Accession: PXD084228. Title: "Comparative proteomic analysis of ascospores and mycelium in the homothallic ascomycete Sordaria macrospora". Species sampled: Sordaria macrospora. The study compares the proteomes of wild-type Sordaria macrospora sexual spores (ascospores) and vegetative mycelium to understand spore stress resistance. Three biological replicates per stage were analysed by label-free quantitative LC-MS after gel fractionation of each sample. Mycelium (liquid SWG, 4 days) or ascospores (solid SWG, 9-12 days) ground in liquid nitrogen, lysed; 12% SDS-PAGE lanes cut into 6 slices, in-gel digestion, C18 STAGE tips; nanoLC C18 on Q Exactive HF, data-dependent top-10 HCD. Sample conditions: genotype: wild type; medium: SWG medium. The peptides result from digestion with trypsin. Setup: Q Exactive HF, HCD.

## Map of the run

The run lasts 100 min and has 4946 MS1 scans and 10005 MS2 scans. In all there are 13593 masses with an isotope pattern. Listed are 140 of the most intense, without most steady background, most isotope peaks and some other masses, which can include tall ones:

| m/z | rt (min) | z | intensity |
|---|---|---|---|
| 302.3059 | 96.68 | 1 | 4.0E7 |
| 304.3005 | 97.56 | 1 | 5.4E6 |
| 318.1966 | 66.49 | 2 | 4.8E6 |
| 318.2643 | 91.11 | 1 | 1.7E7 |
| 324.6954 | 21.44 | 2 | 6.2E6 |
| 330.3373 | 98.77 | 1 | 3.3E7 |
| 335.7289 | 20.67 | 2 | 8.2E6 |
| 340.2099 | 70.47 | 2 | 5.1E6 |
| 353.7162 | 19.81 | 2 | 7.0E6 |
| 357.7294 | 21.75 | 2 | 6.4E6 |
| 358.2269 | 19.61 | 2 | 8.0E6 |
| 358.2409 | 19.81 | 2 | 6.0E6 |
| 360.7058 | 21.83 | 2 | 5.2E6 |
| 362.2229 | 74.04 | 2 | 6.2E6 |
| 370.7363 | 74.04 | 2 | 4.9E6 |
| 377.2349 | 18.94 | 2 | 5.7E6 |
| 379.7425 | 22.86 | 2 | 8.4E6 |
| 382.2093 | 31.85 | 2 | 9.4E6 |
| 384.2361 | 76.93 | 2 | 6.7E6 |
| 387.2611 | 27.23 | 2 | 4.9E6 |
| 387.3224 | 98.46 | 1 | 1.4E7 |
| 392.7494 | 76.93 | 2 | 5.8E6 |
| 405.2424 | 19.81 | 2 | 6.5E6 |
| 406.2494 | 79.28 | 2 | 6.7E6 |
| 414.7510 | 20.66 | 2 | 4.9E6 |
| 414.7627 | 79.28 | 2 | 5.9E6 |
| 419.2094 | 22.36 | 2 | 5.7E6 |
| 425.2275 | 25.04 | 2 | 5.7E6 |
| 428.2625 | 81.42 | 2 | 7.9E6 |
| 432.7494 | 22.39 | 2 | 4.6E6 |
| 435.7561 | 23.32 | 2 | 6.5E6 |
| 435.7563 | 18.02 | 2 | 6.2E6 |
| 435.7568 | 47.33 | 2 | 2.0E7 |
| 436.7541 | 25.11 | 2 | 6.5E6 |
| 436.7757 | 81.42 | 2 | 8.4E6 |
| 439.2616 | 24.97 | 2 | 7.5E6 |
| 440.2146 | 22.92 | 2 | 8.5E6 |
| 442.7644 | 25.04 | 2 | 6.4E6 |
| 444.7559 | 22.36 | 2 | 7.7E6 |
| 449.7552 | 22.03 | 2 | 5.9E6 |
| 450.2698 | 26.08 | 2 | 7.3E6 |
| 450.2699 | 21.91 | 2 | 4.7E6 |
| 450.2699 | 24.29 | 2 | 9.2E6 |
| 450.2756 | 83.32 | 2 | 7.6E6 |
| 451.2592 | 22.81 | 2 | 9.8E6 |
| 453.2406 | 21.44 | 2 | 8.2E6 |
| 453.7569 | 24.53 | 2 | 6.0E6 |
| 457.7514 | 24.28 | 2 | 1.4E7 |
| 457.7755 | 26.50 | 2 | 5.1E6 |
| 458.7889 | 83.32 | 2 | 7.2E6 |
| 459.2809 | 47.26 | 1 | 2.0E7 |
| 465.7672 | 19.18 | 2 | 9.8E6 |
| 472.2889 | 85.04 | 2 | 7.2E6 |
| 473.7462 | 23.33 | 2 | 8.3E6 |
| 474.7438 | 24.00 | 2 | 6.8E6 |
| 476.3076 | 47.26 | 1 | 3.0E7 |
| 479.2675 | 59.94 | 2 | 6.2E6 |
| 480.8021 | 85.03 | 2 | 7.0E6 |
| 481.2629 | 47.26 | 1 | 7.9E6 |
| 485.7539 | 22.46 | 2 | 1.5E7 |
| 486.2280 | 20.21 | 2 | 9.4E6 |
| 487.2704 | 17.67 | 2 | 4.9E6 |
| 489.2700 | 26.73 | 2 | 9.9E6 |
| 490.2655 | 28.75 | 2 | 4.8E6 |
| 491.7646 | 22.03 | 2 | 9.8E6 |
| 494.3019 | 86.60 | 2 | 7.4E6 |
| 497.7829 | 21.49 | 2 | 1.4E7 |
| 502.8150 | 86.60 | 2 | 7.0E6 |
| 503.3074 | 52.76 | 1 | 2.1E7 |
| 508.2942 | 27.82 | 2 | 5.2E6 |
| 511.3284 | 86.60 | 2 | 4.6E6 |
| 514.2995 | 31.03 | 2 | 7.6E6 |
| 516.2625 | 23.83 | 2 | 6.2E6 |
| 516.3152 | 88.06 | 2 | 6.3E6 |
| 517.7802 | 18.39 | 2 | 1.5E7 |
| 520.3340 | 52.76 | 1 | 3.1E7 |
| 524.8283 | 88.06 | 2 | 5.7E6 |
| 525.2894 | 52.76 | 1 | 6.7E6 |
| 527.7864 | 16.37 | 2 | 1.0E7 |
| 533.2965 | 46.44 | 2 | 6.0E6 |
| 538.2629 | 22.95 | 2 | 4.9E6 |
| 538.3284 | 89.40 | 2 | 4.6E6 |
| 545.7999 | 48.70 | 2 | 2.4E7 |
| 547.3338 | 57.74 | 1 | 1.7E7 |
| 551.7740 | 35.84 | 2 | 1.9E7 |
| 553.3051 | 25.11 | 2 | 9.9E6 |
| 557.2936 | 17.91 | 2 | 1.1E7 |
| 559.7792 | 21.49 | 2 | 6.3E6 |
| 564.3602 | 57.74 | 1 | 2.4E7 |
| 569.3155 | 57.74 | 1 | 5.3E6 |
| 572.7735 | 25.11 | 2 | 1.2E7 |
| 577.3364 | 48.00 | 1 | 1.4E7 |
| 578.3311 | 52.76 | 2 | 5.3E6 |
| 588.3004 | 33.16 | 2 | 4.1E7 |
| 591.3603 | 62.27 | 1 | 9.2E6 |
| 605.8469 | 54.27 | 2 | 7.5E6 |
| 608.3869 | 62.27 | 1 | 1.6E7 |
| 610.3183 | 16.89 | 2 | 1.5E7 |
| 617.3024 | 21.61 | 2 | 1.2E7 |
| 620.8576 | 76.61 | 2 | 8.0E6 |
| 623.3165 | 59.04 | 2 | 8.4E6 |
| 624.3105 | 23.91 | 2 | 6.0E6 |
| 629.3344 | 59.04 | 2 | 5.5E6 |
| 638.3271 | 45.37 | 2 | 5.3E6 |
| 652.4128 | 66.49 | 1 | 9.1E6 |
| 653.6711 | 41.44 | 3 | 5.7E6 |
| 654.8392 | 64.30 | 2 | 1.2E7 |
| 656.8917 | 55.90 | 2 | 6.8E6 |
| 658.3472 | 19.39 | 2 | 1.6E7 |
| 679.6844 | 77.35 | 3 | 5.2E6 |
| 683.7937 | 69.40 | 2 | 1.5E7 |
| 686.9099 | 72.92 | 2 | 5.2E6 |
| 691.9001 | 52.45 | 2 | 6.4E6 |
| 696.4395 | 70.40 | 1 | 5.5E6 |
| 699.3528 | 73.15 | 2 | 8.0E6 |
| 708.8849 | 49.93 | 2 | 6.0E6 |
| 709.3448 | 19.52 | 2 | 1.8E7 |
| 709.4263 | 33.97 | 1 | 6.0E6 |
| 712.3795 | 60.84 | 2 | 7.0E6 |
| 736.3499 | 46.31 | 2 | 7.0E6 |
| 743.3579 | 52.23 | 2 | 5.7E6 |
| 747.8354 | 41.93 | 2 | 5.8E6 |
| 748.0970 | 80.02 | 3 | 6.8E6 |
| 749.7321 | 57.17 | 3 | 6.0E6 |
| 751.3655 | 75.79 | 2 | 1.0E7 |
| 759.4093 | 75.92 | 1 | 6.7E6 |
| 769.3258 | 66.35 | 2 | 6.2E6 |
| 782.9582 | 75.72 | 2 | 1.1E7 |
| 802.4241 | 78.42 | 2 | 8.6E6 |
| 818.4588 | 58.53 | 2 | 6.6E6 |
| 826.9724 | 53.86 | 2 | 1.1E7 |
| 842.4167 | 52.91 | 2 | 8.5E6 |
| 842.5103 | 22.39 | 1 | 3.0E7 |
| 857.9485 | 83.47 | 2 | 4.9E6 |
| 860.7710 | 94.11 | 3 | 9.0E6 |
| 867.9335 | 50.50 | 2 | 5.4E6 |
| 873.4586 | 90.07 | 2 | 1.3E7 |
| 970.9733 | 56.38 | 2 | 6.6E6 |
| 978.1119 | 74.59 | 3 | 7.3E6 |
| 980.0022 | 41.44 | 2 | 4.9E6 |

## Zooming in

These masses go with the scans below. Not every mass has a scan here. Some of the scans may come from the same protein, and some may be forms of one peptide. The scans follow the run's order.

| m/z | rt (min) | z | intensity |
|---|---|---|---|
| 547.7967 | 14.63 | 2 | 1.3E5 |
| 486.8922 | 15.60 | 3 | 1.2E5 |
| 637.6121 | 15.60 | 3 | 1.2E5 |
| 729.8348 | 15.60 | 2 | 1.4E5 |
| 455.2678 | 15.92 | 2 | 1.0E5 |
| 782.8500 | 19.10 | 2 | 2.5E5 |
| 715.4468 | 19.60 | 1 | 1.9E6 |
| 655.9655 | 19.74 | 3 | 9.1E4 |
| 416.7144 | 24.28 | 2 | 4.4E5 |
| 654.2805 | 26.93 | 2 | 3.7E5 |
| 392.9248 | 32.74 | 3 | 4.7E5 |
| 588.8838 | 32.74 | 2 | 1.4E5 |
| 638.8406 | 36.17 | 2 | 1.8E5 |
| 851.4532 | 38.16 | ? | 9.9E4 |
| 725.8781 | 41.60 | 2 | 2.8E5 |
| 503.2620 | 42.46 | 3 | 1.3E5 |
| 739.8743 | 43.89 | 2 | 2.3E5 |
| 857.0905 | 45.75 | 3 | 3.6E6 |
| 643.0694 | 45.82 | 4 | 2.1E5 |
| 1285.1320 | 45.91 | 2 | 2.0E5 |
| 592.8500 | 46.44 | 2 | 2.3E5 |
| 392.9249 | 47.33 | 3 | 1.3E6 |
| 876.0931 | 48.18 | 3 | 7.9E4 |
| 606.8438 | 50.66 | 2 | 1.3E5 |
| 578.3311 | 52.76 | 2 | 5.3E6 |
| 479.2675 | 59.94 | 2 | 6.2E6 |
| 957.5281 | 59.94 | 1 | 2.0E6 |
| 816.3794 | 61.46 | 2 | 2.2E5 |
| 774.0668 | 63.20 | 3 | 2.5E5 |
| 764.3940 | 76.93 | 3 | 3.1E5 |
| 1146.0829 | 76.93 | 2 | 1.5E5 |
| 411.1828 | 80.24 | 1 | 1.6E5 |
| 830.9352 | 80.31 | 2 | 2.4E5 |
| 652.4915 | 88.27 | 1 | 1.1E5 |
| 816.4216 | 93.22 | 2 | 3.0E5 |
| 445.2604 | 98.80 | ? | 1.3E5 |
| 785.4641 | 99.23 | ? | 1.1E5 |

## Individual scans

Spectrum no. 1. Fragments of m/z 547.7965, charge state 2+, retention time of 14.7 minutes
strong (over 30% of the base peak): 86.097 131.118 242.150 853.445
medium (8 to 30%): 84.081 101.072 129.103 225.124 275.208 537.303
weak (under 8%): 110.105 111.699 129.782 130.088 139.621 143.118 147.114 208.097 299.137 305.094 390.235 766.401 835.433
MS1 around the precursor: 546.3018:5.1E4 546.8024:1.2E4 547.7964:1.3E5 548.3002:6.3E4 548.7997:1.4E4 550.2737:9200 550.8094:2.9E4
Ions assigned:
  84.081 imm K-NH3
  86.097 imm L/I
  101.072 imm Q
  129.103 y1-H2O
  130.088 y1-NH3
  147.114 y1
  225.124 b2-NH3
  242.150 b2
  275.208 y2
  390.235 y3
  537.303 y4
  835.433 y7-H2O
  853.445 y7
Candidate sequences:
#1 LQSTQFDKK (99%)
Source protein: Translationally-controlled tumor protein homolog (SMACR_08885, A0A8S9A393)

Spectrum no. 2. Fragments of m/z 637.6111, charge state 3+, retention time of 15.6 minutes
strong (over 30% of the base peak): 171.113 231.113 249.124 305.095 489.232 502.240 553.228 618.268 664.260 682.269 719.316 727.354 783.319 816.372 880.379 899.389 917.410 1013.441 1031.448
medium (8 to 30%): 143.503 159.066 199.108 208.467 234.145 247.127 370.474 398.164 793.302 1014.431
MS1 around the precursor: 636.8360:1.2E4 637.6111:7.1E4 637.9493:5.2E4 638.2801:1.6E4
Ions assigned:
  171.113 int(PT-CO)
  199.108 int(PT)
  234.145 y2
  249.124 a2
  398.164 int(PQGD)
  489.232 y5-CH4SO
  502.240 b4-H2O
  553.228 y5
  618.268 y6-CH4SO
  664.260 y6-H2O
  682.269 y6
  719.316 y7-CH4SO
  727.354 b6-H2O
  783.319 y7
  816.372 y8-CH4SO
  880.379 y8
  917.410 b8
  1013.441 b9-H2O
  1014.431 b9-NH3
  1031.448 b9
Candidate sequences:
#1 EFSRPQGDNPTEGDM[+15.9949]SK (90%)
Source protein: Uncharacterized protein (SMACR_03887, A0A8S8ZSC4)

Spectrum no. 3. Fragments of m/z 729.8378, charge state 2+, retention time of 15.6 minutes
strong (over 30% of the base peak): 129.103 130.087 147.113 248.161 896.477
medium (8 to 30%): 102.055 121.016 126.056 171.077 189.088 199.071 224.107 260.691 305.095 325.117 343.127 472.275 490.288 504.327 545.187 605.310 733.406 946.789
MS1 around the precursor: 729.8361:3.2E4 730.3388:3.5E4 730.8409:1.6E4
Ions assigned:
  102.055 a1
  129.103 y1-H2O
  130.087 y1-NH3
  147.113 y1
  189.088 a2
  199.071 b2-H2O
  248.161 y2
  343.127 b4-H2O
  472.275 y4-H2O
  490.288 y4
  545.187 b6-H2O
  605.310 y5
  733.406 y6
  896.477 y7
Candidate sequences:
#1 ESSGSDYKDEITK (99%)
Source protein: Uncharacterized protein (SMACR_05899, A0A8S8ZU42)

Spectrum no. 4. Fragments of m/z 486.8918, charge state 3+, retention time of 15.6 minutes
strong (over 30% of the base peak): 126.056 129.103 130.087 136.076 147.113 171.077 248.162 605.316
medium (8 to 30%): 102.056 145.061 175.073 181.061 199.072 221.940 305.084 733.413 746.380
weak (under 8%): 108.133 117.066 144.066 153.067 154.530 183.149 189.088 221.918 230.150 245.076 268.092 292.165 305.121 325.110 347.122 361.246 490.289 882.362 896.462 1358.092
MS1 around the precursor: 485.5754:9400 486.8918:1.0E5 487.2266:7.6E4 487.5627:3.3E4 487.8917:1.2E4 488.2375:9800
The same neutral mass as scan 3, at another charge and at about the same time. The peaks in common include scan 3's y1, y2, y4, y5 and y6.
Ions assigned:
  102.056 a1
  117.066 int(SG-CO)
  129.103 y1-H2O
  130.087 y1-NH3
  136.076 imm Y
  145.061 int(SG)
  147.113 y1
  175.073 int(SS)
  189.088 a2
  199.072 b2-H2O
  230.150 y2-H2O
  245.076 int(DE)
  248.162 y2
  292.165 int(YK)
  347.122 int(SGSD)
  361.246 y3
  490.289 y4
  605.316 y5
  733.413 y6
Candidate sequences:
#1 ESSGSDYKDEITK (99%)
Source protein: Uncharacterized protein (SMACR_05899, A0A8S8ZU42)

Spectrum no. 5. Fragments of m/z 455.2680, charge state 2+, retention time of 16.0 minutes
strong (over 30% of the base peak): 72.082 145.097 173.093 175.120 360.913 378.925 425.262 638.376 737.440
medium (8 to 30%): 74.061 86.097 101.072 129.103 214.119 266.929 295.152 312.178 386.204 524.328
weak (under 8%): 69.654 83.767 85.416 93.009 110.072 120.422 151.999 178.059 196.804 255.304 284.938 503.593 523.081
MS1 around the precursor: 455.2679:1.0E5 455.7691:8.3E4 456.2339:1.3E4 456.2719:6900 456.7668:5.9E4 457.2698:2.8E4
Ions assigned:
  72.082 imm V
  74.061 a1
  86.097 imm L/I
  110.072 imm H
  145.097 a2
  173.093 b2
  175.120 y1
  214.119 int(VN)
  295.152 y2-NH3
  312.178 y2
  386.204 b4
  425.262 y3
  524.328 y4
  638.376 y5
  737.440 y6
Candidate sequences:
#1 TAVNVLHR (99%)
Source protein: Single-stranded DNA-binding protein (SMACR_02284, A0A8S8ZKF1)

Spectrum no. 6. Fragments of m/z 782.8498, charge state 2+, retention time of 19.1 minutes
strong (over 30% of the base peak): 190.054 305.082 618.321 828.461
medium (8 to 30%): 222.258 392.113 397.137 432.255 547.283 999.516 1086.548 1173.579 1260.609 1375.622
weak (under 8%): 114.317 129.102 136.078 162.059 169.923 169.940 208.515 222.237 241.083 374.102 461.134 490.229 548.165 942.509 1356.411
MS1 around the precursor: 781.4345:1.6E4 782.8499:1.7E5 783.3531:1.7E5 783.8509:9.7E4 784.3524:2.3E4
Ions assigned:
  129.102 y1-H2O
  162.059 a1
  190.054 b1
  241.083 b2-CH4SO
  305.082 b2
  374.102 b3-H2O
  392.113 b3
  432.255 y3
  461.134 b4-H2O
  547.283 y4
  548.165 b5-H2O
  618.321 y5
  828.461 y7
  942.509 y8
  999.516 y9
  1086.548 y10
  1173.579 y11
  1260.609 y12
  1375.622 y13
Candidate sequences:
#1 [+42.0106]-M[+15.9949]DSSSGNPLADREK (99%)
Source protein: Uncharacterized protein (SMACR_05899, A0A8S8ZU42)

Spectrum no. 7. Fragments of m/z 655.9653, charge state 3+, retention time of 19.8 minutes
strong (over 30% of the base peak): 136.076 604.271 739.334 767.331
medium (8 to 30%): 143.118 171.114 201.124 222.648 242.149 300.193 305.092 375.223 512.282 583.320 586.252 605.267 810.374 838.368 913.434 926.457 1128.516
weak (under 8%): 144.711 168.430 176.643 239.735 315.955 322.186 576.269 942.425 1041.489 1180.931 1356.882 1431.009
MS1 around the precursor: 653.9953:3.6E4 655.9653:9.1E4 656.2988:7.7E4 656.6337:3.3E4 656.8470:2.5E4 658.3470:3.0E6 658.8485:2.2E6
Ions assigned:
  136.076 imm Y
  322.186 int(IAH)
  375.223 y3
  512.282 y4
  576.269 a6
  583.320 y5
  586.252 b6-H2O
  604.271 b6
  739.334 a7
  767.331 b7
  810.374 a8
  838.368 b8
  926.457 y8
  1041.489 y9
  1128.516 y10
Candidate sequences:
#1 RSEGSSYASDDDIAHLDK (90%)
Source protein: Uncharacterized protein (SMACR_03887, A0A8S8ZSC4)

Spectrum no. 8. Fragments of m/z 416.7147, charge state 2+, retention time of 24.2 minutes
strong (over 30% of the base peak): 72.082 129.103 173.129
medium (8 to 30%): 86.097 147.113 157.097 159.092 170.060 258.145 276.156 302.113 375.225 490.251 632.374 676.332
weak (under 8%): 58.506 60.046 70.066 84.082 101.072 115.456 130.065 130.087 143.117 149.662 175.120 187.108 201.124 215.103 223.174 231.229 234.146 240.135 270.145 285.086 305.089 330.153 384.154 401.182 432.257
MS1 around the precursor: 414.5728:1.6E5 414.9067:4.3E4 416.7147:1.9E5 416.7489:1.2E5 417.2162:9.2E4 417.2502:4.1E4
Ions assigned:
  72.082 imm V
  84.082 imm K-NH3
  129.103 a2
  130.087 y1-NH3
  147.113 y1
  157.097 b2
  159.092 imm W
  187.108 int(DV-CO)
  215.103 int(DV)
  258.145 y2-H2O
  276.156 y2
  302.113 int(WD)
  330.153 y5-NH3++
  375.225 y3
  401.182 int(VWD)
  490.251 y4
  676.332 y5
Candidate sequences:
#1 GVWDVEK (99%)
Source protein: YCII-related domain-containing protein (SMACR_05525, A0A8S8ZXJ2)

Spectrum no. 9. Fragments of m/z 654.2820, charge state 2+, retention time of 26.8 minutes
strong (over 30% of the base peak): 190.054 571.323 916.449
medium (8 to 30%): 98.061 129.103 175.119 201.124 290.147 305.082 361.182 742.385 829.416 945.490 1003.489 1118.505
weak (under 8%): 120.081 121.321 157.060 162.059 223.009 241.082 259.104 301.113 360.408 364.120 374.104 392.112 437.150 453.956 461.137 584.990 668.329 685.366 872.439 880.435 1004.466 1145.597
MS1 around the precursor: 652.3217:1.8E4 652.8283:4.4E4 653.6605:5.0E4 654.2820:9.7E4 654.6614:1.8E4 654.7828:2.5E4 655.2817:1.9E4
Compared with scan 6, this peptide measures about 257.14 Da lighter. Shared peaks include scan 6's b1, b2 and b3. Moved by the same mass: scan 6's y3 to 175.119 (y1 here), y4 to 290.147 (y2 here), y5 to 361.182 (y3 here), y7 to 571.323 (y5 here), y8 to 685.366 (y6 here).
Ions assigned:
  162.059 a1
  175.119 y1
  190.054 b1
  241.082 b2-CH4SO
  259.104 int(SGN)
  290.147 y2
  305.082 b2
  361.182 y3
  364.120 a3
  374.104 b3-H2O
  392.112 b3
  461.137 b4-H2O
  571.323 y5
  668.329 y6-NH3
  685.366 y6
  742.385 y7
  829.416 y8
  916.449 y9
  1003.489 y10
  1118.505 y11
Candidate sequences:
#1 [+42.0106]-M[+15.9949]DSSSGNPLADR (99%)
Source protein: Uncharacterized protein (SMACR_05899, A0A8S8ZU42)

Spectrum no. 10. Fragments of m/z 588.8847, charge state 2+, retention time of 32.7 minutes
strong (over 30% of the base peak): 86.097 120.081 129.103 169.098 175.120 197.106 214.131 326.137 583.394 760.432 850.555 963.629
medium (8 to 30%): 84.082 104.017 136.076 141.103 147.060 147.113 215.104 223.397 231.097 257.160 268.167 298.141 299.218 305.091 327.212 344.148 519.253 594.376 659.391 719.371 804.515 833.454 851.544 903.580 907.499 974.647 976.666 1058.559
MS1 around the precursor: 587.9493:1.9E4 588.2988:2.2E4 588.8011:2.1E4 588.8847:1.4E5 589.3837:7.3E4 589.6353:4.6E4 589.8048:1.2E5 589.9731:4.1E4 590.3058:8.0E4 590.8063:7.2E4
Ions assigned:
  86.097 imm L/I
  141.103 int(PA-CO)
  169.098 int(PA)
  175.120 y1
  197.106 b2-NH3
  214.131 b2
  257.160 y2-NH3
  268.167 int(PAV)
  299.218 a3
  327.212 b3
  583.394 y5
  594.376 b6
  804.515 b8
  850.555 y8
  903.580 b9
Candidate sequences:
#1 GRLPAVPIVVR (99%)
Source protein: Large ribosomal subunit protein uL15 (SMACR_02651, A0A8S9A377)

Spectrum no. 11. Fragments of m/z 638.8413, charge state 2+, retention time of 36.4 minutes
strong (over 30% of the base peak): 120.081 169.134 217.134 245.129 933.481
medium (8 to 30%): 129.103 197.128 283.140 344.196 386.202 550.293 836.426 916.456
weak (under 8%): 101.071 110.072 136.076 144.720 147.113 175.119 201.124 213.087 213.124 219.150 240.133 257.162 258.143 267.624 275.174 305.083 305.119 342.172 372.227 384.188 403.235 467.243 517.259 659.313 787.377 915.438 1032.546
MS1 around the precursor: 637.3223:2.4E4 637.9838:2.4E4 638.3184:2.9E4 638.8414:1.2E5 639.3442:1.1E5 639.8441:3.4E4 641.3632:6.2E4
Ions assigned:
  101.071 imm Q
  120.081 imm F
  129.103 y1-H2O
  147.113 y1
  169.134 int(PV-CO)
  197.128 int(PV)
  217.134 a2
  245.129 b2
  257.162 y2-H2O
  258.143 y2-NH3
  275.174 y2
  283.140 int(PGQ)
  344.196 b3
  384.188 int(PGQT)
  386.202 y3-NH3
  403.235 y3
  467.243 y8++
  550.293 y4
  659.313 int(PGQTFQ)
  836.426 y7
  916.456 y8-NH3
  933.481 y8
  1032.546 y9
Candidate sequences:
#1 FPVPGQTFQQK (99%)
Source protein: YCII-related domain-containing protein (SMACR_05525, A0A8S8ZXJ2)

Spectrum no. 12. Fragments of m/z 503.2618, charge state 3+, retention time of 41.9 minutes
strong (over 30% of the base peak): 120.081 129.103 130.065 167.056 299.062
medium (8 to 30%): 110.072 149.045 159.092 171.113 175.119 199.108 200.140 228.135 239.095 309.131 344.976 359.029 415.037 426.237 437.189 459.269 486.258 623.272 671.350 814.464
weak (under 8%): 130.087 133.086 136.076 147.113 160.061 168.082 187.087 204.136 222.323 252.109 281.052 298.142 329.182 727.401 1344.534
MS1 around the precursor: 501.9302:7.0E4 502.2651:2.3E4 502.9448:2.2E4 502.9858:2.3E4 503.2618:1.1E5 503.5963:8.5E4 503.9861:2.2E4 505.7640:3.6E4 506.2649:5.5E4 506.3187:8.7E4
Ions assigned:
  110.072 imm H
  129.103 y1-H2O
  130.087 y1-NH3
  147.113 y1
  159.092 imm W
  309.131 b2
  437.189 b3
  486.258 y4-NH3
  623.272 b4
  814.464 y7
Candidate sequences:
#1 NH[+57.0215]QWAPTLNIEK (25%)
#2 [+57.0215]-NHQWAPTLNIEK (15%)
These differ only in where the modification sits.
Source protein: Large ribosomal subunit protein uL15 (SMACR_02651, A0A8S9A377), if the peptide is right

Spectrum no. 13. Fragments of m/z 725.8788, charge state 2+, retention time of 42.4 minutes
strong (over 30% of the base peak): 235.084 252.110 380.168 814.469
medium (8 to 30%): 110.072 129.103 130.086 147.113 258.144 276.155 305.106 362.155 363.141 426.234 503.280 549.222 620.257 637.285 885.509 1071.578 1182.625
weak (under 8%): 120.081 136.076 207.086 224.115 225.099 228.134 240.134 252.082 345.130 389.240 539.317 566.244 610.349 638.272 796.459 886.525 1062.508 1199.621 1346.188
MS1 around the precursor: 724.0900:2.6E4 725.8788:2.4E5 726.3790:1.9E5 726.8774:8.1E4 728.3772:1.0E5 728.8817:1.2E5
Ions assigned:
  110.072 imm H
  129.103 y1-H2O
  130.086 y1-NH3
  147.113 y1
  224.115 a2
  228.134 int(LN)
  235.084 b2-NH3
  252.110 b2
  258.144 y2-H2O
  276.155 y2
  362.155 b3-H2O
  363.141 b3-NH3
  380.168 b3
  389.240 y3
  426.234 int(PTLN)
  503.280 y4
  539.317 int(PTLNI)
  549.222 b4-NH3
  566.244 b4
  620.257 b5-NH3
  637.285 b5
  796.459 y7-H2O
  814.469 y7
  885.509 y8
  1062.508 b9
  1071.578 y9
  1182.625 y10-NH3
  1199.621 y10
Candidate sequences:
#1 NHQWAPTLNIEK (99%)
Source protein: Large ribosomal subunit protein uL15 (SMACR_02651, A0A8S9A377)

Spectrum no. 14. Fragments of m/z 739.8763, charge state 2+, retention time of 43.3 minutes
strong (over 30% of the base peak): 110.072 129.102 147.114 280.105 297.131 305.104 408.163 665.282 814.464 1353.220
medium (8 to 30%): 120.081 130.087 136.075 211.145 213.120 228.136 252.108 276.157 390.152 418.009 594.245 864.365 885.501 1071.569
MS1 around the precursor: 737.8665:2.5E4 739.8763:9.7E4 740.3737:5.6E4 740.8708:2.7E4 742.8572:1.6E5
Compared with scan 13, the neutral mass is about 28.00 Da heavier. The peaks in common include that scan's y1, y2, y7, y8 and y9. Moved by the same mass: scan 13's b2 to 280.105, b3 to 408.163, b4 to 594.245, b5 to 665.282.
Ions assigned:
  110.072 imm H
  129.102 y1-H2O
  130.087 y1-NH3
  147.114 y1
  228.136 int(LN)
  252.108 a2
  276.157 y2
  280.105 b2
  390.152 b3-H2O
  408.163 b3
  594.245 b4
  665.282 b5
  814.464 y7
  885.501 y8
  1071.569 y9
Candidate sequences:
#1 [+27.9949]-NHQWAPTLNIEK (85%)
Source protein: Large ribosomal subunit protein uL15 (SMACR_02651, A0A8S9A377)

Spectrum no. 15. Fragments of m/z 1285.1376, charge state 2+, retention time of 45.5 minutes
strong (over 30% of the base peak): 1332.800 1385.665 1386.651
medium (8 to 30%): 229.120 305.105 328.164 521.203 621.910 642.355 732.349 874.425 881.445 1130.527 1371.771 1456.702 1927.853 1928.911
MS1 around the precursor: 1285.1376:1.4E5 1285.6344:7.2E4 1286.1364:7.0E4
Ions assigned:
  229.120 b2
  642.355 b6
  732.349 y8
  874.425 y10
  1130.527 y14
  1385.665 y17
  1456.702 y18
Candidate sequences:
#1 DLLSNVGSGGAAAAPSAGGAAAAGGAAAEEK (60%)
Source protein: Large ribosomal subunit protein P1 (SMACR_05520, A0A8S8ZTY9), if the peptide is right

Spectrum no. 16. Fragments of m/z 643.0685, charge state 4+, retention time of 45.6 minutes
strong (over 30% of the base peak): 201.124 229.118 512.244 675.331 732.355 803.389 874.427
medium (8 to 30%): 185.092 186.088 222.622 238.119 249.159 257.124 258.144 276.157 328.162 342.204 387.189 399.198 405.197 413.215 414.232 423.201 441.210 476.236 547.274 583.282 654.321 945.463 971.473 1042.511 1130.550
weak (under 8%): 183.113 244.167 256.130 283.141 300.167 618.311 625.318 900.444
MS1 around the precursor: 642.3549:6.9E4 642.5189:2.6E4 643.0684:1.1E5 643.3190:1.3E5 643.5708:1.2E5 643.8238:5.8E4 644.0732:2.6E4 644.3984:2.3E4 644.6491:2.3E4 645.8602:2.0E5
Ions assigned:
  185.092 int(PS)
  186.088 int(GGA)
  201.124 a2
  229.118 b2
  238.119 int(APS-H2O)
  256.130 int(APS)
  257.124 int(GGAA)
  258.144 y2-H2O
  276.157 y2
  342.204 b3
  387.189 y3-H2O
  405.197 y3
  414.232 int(LSNV)
  441.210 int(PSAGGA)
  476.236 y4
  547.274 y5
  618.311 y6
  625.318 b6-NH3
  675.331 y7
  732.355 y8
  803.389 y9
  874.427 y10
  900.444 b10
  945.463 y11
  971.473 b11
  1042.511 b12
  1130.550 y14
Candidate sequences:
#1 DLLSNVGSGGAAAAPSAGGAAAAGGAAAEEK (99%)
Source protein: Large ribosomal subunit protein P1 (SMACR_05520, A0A8S8ZTY9)

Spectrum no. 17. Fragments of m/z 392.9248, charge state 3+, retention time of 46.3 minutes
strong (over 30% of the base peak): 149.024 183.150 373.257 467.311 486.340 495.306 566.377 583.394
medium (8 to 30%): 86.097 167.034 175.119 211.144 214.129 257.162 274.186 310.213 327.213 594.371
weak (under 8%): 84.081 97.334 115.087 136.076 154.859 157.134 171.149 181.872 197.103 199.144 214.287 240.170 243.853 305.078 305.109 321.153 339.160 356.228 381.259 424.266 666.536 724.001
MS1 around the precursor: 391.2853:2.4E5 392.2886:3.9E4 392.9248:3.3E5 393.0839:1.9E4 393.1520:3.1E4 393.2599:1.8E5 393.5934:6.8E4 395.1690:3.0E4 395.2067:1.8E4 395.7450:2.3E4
The same neutral mass as scan 10, at another charge, but 14 min later. The peaks in common include that scan's b2, b3, b6, y1 and y5.
Ions assigned:
  86.097 imm L/I
  171.149 int(VV-CO)
  175.119 y1
  183.150 int(LP-CO)
  197.103 b2-NH3
  199.144 int(VV)
  211.144 int(LP)
  214.129 b2
  257.162 y2-NH3
  274.186 y2
  310.213 int(VPI)
  327.213 b3
  356.228 y3-NH3
  373.257 y3
  424.266 b4
  467.311 a5
  486.340 y4
  495.306 b5
  566.377 a6
  583.394 y5
  594.371 b6
Candidate sequences:
#1 GRLPAVPIVVR (99%)
Source protein: Large ribosomal subunit protein uL15 (SMACR_02651, A0A8S9A377)

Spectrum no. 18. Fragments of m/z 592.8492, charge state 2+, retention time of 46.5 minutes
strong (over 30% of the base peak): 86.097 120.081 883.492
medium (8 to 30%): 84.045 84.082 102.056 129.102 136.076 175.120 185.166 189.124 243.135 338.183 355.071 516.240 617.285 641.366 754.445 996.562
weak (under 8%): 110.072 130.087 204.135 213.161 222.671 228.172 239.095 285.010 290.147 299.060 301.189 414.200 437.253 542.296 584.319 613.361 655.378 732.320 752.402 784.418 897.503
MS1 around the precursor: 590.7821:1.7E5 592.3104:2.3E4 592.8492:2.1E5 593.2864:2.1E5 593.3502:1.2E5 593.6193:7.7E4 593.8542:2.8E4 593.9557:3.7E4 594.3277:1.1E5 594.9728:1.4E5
Ions assigned:
  84.045 imm E-H2O
  84.082 imm K-NH3
  86.097 imm L/I
  102.056 imm E
  185.166 int(VI-CO)
  189.124 y2
  213.161 int(VI)
  228.172 b2
  243.135 int(IE)
  542.296 b6
  641.366 b7
  754.445 b8
  883.492 b9
Candidate sequences:
#1 VKEAGGVIELVA (99%)
Source protein: Large ribosomal subunit protein uL15 (SMACR_02651, A0A8S9A377)

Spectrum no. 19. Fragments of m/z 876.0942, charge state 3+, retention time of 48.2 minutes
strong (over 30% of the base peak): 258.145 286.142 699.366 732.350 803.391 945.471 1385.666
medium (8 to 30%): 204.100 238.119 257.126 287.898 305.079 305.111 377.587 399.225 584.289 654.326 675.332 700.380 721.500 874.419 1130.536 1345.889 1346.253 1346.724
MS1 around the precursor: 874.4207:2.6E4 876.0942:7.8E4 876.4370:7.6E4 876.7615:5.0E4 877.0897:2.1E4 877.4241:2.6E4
Ions assigned:
  257.126 int(GGAA)
  258.145 a2
  286.142 b2
  399.225 b3
  675.332 y7
  699.366 b6
  732.350 y8
  803.391 y9
  874.419 y10
  945.471 y11
  1130.536 y14
  1385.666 y17
Candidate sequences:
#1 [+57.0215]-DLLSNVGSGGAAAAPSAGGAAAAGGAAAEEK (20%)
#2 D[+57.0215]LLSNVGSGGAAAAPSAGGAAAAGGAAAEEK (15%)
These differ only in where the modification sits.
Source protein: Large ribosomal subunit protein P1 (SMACR_05520, A0A8S8ZTY9), if the peptide is right

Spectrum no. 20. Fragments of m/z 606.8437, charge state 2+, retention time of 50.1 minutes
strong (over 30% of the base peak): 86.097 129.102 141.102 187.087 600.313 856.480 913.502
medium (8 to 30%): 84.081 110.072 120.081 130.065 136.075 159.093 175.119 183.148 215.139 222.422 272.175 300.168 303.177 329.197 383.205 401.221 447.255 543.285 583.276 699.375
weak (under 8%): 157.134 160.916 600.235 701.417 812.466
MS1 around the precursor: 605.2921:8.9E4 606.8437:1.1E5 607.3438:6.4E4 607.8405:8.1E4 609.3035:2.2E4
Ions assigned:
  86.097 imm L/I
  159.093 imm W
  175.119 y1
  215.139 int(TL)
  272.175 a2
  300.168 b2
  383.205 b3-H2O
  401.221 b3
  583.276 y5-NH3
  600.313 y5
  699.375 y6
  812.466 y7
  913.502 y8
Candidate sequences:
#1 LWTLVPAE[+57.0215]AR (55%)
Source protein: Large ribosomal subunit protein uL15 (SMACR_02651, A0A8S9A377), if the peptide is right

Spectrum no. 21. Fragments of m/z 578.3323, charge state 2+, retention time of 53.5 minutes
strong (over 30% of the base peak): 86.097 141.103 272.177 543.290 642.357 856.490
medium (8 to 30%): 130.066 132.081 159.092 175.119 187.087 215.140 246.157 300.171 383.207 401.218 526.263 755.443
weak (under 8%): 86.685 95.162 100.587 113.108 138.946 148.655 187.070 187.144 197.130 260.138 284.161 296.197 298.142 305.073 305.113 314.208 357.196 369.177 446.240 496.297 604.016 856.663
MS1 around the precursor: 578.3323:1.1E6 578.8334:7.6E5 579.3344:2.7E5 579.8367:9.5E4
Ions assigned:
  86.097 imm L/I
  159.092 imm W
  175.119 y1
  187.144 int(TL-CO)
  197.130 int(VP)
  215.140 int(TL)
  246.157 y2
  272.177 a2
  296.197 int(TLV-H2O)
  298.142 int(PAE)
  300.171 b2
  314.208 int(TLV)
  369.177 int(PAEA)
  383.207 b3-H2O
  401.218 b3
  446.240 y4
  496.297 b4-H2O
  526.263 y5-NH3
  543.290 y5
  642.357 y6
  755.443 y7
  856.490 y8
Candidate sequences:
#1 LWTLVPAEAR (99%)
Source protein: Large ribosomal subunit protein uL15 (SMACR_02651, A0A8S9A377)

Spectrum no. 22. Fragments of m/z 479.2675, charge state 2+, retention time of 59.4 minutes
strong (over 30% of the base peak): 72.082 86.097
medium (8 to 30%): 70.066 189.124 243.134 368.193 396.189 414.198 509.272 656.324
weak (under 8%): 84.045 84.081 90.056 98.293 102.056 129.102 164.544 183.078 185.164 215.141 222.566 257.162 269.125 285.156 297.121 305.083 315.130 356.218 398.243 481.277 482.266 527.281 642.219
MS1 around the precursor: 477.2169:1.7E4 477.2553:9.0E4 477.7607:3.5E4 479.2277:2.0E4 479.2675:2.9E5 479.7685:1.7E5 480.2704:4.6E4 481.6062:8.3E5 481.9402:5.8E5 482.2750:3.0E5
Against scan 18, this peptide measures about 227.16 Da lighter. Shared peaks include that scan's y2. Shifted by that mass: that scan's b6 to 315.130 (b4 here), b7 to 414.198 (b5 here), b8 to 527.281 (b6 here), b9 to 656.324 (b7 here).
Ions assigned:
  72.082 imm V
  84.045 imm E-H2O
  86.097 imm L/I
  90.056 y1
  102.056 a1
  183.078 b2-H2O
  189.124 y2
  215.141 int(IE-CO)
  243.134 int(IE)
  285.156 int(AGGV)
  297.121 b4-H2O
  315.130 b4
  356.218 int(IEL)
  396.189 b5-H2O
  414.198 b5
  509.272 b6-H2O
  527.281 b6
  656.324 b7
Candidate sequences:
#1 EAGGVIELVA (99%)
Source protein: Large ribosomal subunit protein uL15 (SMACR_02651, A0A8S9A377)

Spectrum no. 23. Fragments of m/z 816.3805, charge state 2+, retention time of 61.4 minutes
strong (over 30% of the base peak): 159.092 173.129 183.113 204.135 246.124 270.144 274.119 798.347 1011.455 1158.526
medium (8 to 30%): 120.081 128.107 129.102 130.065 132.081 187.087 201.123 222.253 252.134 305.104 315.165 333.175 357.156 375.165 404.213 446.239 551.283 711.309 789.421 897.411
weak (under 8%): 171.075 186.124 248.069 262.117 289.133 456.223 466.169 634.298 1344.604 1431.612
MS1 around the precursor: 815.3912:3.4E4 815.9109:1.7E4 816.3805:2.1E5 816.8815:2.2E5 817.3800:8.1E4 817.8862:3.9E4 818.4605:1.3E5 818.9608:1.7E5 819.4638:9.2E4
Ions assigned:
  120.081 imm F
  129.102 y1-H2O
  159.092 imm W
  173.129 a2
  183.113 b2-H2O
  186.124 y2-H2O
  201.123 b2
  204.135 y2
  246.124 int(SW-CO)
  248.069 int(SC[+57.0215])
  262.117 int(FN)
  270.144 b3-H2O
  274.119 int(SW)
  315.165 y3-H2O
  333.175 y3
  357.156 int(TSW-H2O)
  375.165 int(TSW)
  404.213 y4
  456.223 b4-H2O
  551.283 y5
  711.309 y6
  798.347 y7
  897.411 y8
  1011.455 y9
  1158.526 y10
  1344.604 y11
Candidate sequences:
#1 VTSWFNVSC[+57.0215]FAEGK (99%)
Source protein: Single-stranded DNA-binding protein (SMACR_02284, A0A8S8ZKF1)

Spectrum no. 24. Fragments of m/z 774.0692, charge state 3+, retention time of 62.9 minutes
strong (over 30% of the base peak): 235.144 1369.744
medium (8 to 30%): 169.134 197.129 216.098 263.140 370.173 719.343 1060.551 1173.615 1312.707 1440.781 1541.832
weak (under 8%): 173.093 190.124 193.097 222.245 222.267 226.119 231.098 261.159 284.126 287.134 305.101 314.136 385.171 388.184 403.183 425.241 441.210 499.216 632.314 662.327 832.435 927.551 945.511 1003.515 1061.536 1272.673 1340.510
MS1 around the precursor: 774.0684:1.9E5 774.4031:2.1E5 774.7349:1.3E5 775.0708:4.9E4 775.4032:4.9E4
Ions assigned:
  169.134 int(PV-CO)
  173.093 int(AT)
  197.129 int(PV)
  216.098 int(SGA)
  231.098 int(TE)
  235.144 a2
  263.140 b2
  287.134 int(SGAA)
  403.183 int(ATET)
  425.241 int(PVID)
  632.314 y5
  719.343 y6
  832.435 y7
  945.511 y8
  1060.551 y9
  1173.615 y10
  1272.673 y11
  1369.744 y12
  1440.781 y13
  1541.832 y14
Candidate sequences:
#1 YVSGAATETAPVIDLLSH[+57.0215]GYAK (70%)
Source protein: Large ribosomal subunit protein uL15 (SMACR_02651, A0A8S9A377), if the peptide is right

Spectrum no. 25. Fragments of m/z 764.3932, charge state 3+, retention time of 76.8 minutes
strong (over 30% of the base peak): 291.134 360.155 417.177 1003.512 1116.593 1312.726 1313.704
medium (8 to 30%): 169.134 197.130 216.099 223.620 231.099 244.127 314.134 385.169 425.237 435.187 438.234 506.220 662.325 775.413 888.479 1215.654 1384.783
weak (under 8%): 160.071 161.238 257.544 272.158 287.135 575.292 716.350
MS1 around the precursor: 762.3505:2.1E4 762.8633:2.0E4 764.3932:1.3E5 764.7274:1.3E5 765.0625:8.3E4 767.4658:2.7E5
Ions assigned:
  169.134 int(PV-CO)
  197.130 int(PV)
  216.099 int(SGA)
  231.099 int(TE)
  244.127 int(VSG)
  287.135 int(SGAA)
  291.134 b2
  360.155 b3-H2O
  417.177 b4-H2O
  425.237 int(PVID)
  435.187 b4
  438.234 y4
  506.220 b5
  575.292 y5
  662.325 y6
  775.413 y7
  888.479 y8
  1003.512 y9
  1116.593 y10
  1215.654 y11
  1312.726 y12
Candidate sequences:
#1 [+27.9949]-YVSGAATETAPVIDLLSHGYAK (90%)
Source protein: Large ribosomal subunit protein uL15 (SMACR_02651, A0A8S9A377)

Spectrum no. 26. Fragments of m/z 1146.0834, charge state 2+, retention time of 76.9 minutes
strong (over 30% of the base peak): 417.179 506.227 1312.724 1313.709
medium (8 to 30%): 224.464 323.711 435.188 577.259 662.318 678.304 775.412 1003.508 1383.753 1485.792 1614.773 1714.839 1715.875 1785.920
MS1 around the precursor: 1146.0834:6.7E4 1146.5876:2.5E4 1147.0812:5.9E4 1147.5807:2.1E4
Ions assigned:
  417.179 b4-H2O
  435.188 b4
  506.227 b5
  577.259 b6
  662.318 y6
  678.304 b7
  775.412 y7
  1003.508 y9
  1312.724 y12
  1383.753 y13
  1785.920 y17
Candidate sequences:
#1 [+27.9949]-YVSGAATETAPVIDLLSHGYAK (40%)
Source protein: Large ribosomal subunit protein uL15 (SMACR_02651, A0A8S9A377), if the peptide is right

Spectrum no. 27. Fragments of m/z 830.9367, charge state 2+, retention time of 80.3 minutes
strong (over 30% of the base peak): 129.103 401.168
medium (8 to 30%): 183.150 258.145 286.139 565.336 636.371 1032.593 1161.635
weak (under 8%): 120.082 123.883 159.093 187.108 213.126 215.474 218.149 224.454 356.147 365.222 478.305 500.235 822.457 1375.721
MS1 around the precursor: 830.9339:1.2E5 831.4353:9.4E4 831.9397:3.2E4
Ions assigned:
  120.082 imm F
  129.103 a1
  159.093 imm W
  218.149 y2
  258.145 a2
  286.139 b2
  365.222 y3
  401.168 b3
  478.305 y4
  500.235 b4
  565.336 y5
  636.371 y6
  822.457 y7
  1032.593 y9
  1161.635 y10
  1375.721 y12
Candidate sequences:
#1 [+57.0215]-VEDVEPIWASLFAK (45%)
#2 VE[+57.0215]DVEPIWASLFAK (30%)
These differ only in where the modification sits.
Source protein: Large ribosomal subunit protein P1 (SMACR_05520, A0A8S8ZTY9), if the peptide is right

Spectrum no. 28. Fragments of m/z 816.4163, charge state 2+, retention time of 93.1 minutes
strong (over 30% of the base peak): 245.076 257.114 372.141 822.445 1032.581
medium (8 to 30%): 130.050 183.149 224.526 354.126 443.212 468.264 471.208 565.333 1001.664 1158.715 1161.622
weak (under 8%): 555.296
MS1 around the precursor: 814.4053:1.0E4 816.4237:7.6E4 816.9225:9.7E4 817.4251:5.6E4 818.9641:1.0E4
Ions assigned:
  245.076 int(ED)
  257.114 b2
  354.126 b3-H2O
  372.141 b3
  443.212 a4
  468.264 y8++
  471.208 b4
  565.333 y5
  822.445 y7
  1032.581 y9
  1161.622 y10
Candidate sequences:
#1 [+27.9949]-VEDVEPIWASLFAK (80%)
Source protein: Large ribosomal subunit protein P1 (SMACR_05520, A0A8S8ZTY9), if the peptide is right

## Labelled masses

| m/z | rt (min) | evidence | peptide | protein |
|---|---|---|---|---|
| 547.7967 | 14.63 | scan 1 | LQSTQFDKK | Translationally-controlled tumor protein homolog (A0A8S9A393) |
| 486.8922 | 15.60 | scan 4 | ESSGSDYKDEITK | Uncharacterized protein (A0A8S8ZU42) |
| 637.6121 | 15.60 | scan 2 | EFSRPQGDNPTEGDM[+15.9949]SK | Uncharacterized protein (A0A8S8ZSC4) |
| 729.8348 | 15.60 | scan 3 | ESSGSDYKDEITK | Uncharacterized protein (A0A8S8ZU42) |
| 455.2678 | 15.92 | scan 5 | TAVNVLHR | Single-stranded DNA-binding protein (A0A8S8ZKF1) |
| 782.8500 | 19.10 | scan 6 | [+42.0106]-M[+15.9949]DSSSGNPLADREK | Uncharacterized protein (A0A8S8ZU42) |
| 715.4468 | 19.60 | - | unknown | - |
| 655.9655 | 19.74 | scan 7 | RSEGSSYASDDDIAHLDK | Uncharacterized protein (A0A8S8ZSC4) |
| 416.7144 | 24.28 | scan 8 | GVWDVEK | YCII-related domain-containing protein (A0A8S8ZXJ2) |
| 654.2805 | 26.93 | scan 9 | [+42.0106]-M[+15.9949]DSSSGNPLADR | Uncharacterized protein (A0A8S8ZU42) |
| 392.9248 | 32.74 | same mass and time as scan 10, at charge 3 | GRLPAVPIVVR | Large ribosomal subunit protein uL15 (A0A8S9A377) |
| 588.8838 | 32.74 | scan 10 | GRLPAVPIVVR | Large ribosomal subunit protein uL15 (A0A8S9A377) |
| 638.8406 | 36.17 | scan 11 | FPVPGQTFQQK | YCII-related domain-containing protein (A0A8S8ZXJ2) |
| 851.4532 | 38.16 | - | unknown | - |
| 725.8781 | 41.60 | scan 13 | NHQWAPTLNIEK | Large ribosomal subunit protein uL15 (A0A8S9A377) |
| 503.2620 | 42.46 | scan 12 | NH[+57.0215]QWAPTLNIEK (only a guess) | Large ribosomal subunit protein uL15 (A0A8S9A377), if the peptide is right |
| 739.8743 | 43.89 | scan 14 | [+27.9949]-NHQWAPTLNIEK | Large ribosomal subunit protein uL15 (A0A8S9A377) |
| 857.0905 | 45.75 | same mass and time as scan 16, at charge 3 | DLLSNVGSGGAAAAPSAGGAAAAGGAAAEEK | Large ribosomal subunit protein P1 (A0A8S8ZTY9) |
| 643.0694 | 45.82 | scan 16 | DLLSNVGSGGAAAAPSAGGAAAAGGAAAEEK | Large ribosomal subunit protein P1 (A0A8S8ZTY9) |
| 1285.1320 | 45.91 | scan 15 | DLLSNVGSGGAAAAPSAGGAAAAGGAAAEEK (uncertain) | Large ribosomal subunit protein P1 (A0A8S8ZTY9), if the peptide is right |
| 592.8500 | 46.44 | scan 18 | VKEAGGVIELVA | Large ribosomal subunit protein uL15 (A0A8S9A377) |
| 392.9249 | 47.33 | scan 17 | GRLPAVPIVVR | Large ribosomal subunit protein uL15 (A0A8S9A377) |
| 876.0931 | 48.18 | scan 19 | [+57.0215]-DLLSNVGSGGAAAAPSAGGAAAAGGAAAEEK (only a guess) | Large ribosomal subunit protein P1 (A0A8S8ZTY9), if the peptide is right |
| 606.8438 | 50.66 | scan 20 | LWTLVPAE[+57.0215]AR (uncertain) | Large ribosomal subunit protein uL15 (A0A8S9A377), if the peptide is right |
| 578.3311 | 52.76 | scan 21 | LWTLVPAEAR | Large ribosomal subunit protein uL15 (A0A8S9A377) |
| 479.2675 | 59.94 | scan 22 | EAGGVIELVA | Large ribosomal subunit protein uL15 (A0A8S9A377) |
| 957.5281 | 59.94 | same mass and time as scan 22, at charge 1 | EAGGVIELVA | Large ribosomal subunit protein uL15 (A0A8S9A377) |
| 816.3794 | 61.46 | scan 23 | VTSWFNVSC[+57.0215]FAEGK | Single-stranded DNA-binding protein (A0A8S8ZKF1) |
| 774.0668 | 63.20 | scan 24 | YVSGAATETAPVIDLLSH[+57.0215]GYAK (uncertain) | Large ribosomal subunit protein uL15 (A0A8S9A377), if the peptide is right |
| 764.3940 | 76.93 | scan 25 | [+27.9949]-YVSGAATETAPVIDLLSHGYAK | Large ribosomal subunit protein uL15 (A0A8S9A377) |
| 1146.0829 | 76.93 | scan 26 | [+27.9949]-YVSGAATETAPVIDLLSHGYAK (only a guess) | Large ribosomal subunit protein uL15 (A0A8S9A377), if the peptide is right |
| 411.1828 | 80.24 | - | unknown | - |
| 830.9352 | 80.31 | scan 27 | [+57.0215]-VEDVEPIWASLFAK (only a guess) | Large ribosomal subunit protein P1 (A0A8S8ZTY9), if the peptide is right |
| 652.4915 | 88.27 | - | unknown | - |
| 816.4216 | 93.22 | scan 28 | [+27.9949]-VEDVEPIWASLFAK (uncertain) | Large ribosomal subunit protein P1 (A0A8S8ZTY9), if the peptide is right |
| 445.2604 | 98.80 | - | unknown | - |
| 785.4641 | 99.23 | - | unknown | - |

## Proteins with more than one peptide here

- Scans 2 and 7: 2 peptides of Uncharacterized protein (SMACR_03887, A0A8S8ZSC4). These scans cover residues 66-83 and 117-133 of its 175 residues.
- Scans 3, 4, 6 and 9: 3 peptides of Uncharacterized protein (SMACR_05899, A0A8S8ZU42). These scans cover residues 1-14 and 55-67 of its 73 residues.
- Scans 5 and 23: 2 peptides of Single-stranded DNA-binding protein (SMACR_02284, A0A8S8ZKF1). These scans cover residues 68-81 and 115-122 of its 159 residues.
- Scans 8 and 11: 2 peptides of YCII-related domain-containing protein (SMACR_05525, A0A8S8ZXJ2). These scans cover residues 161-167 and 179-189 of its 190 residues.
- Scans 10, 13, 14, 17, 18, 21, 22 and 25: 6 peptides of Large ribosomal subunit protein uL15 (SMACR_02651, A0A8S9A377). These scans cover residues 66-87, 90-111, 116-126 and 138-149 of its 149 residues. Scans 12, 20, 24 and 26 may belong here too.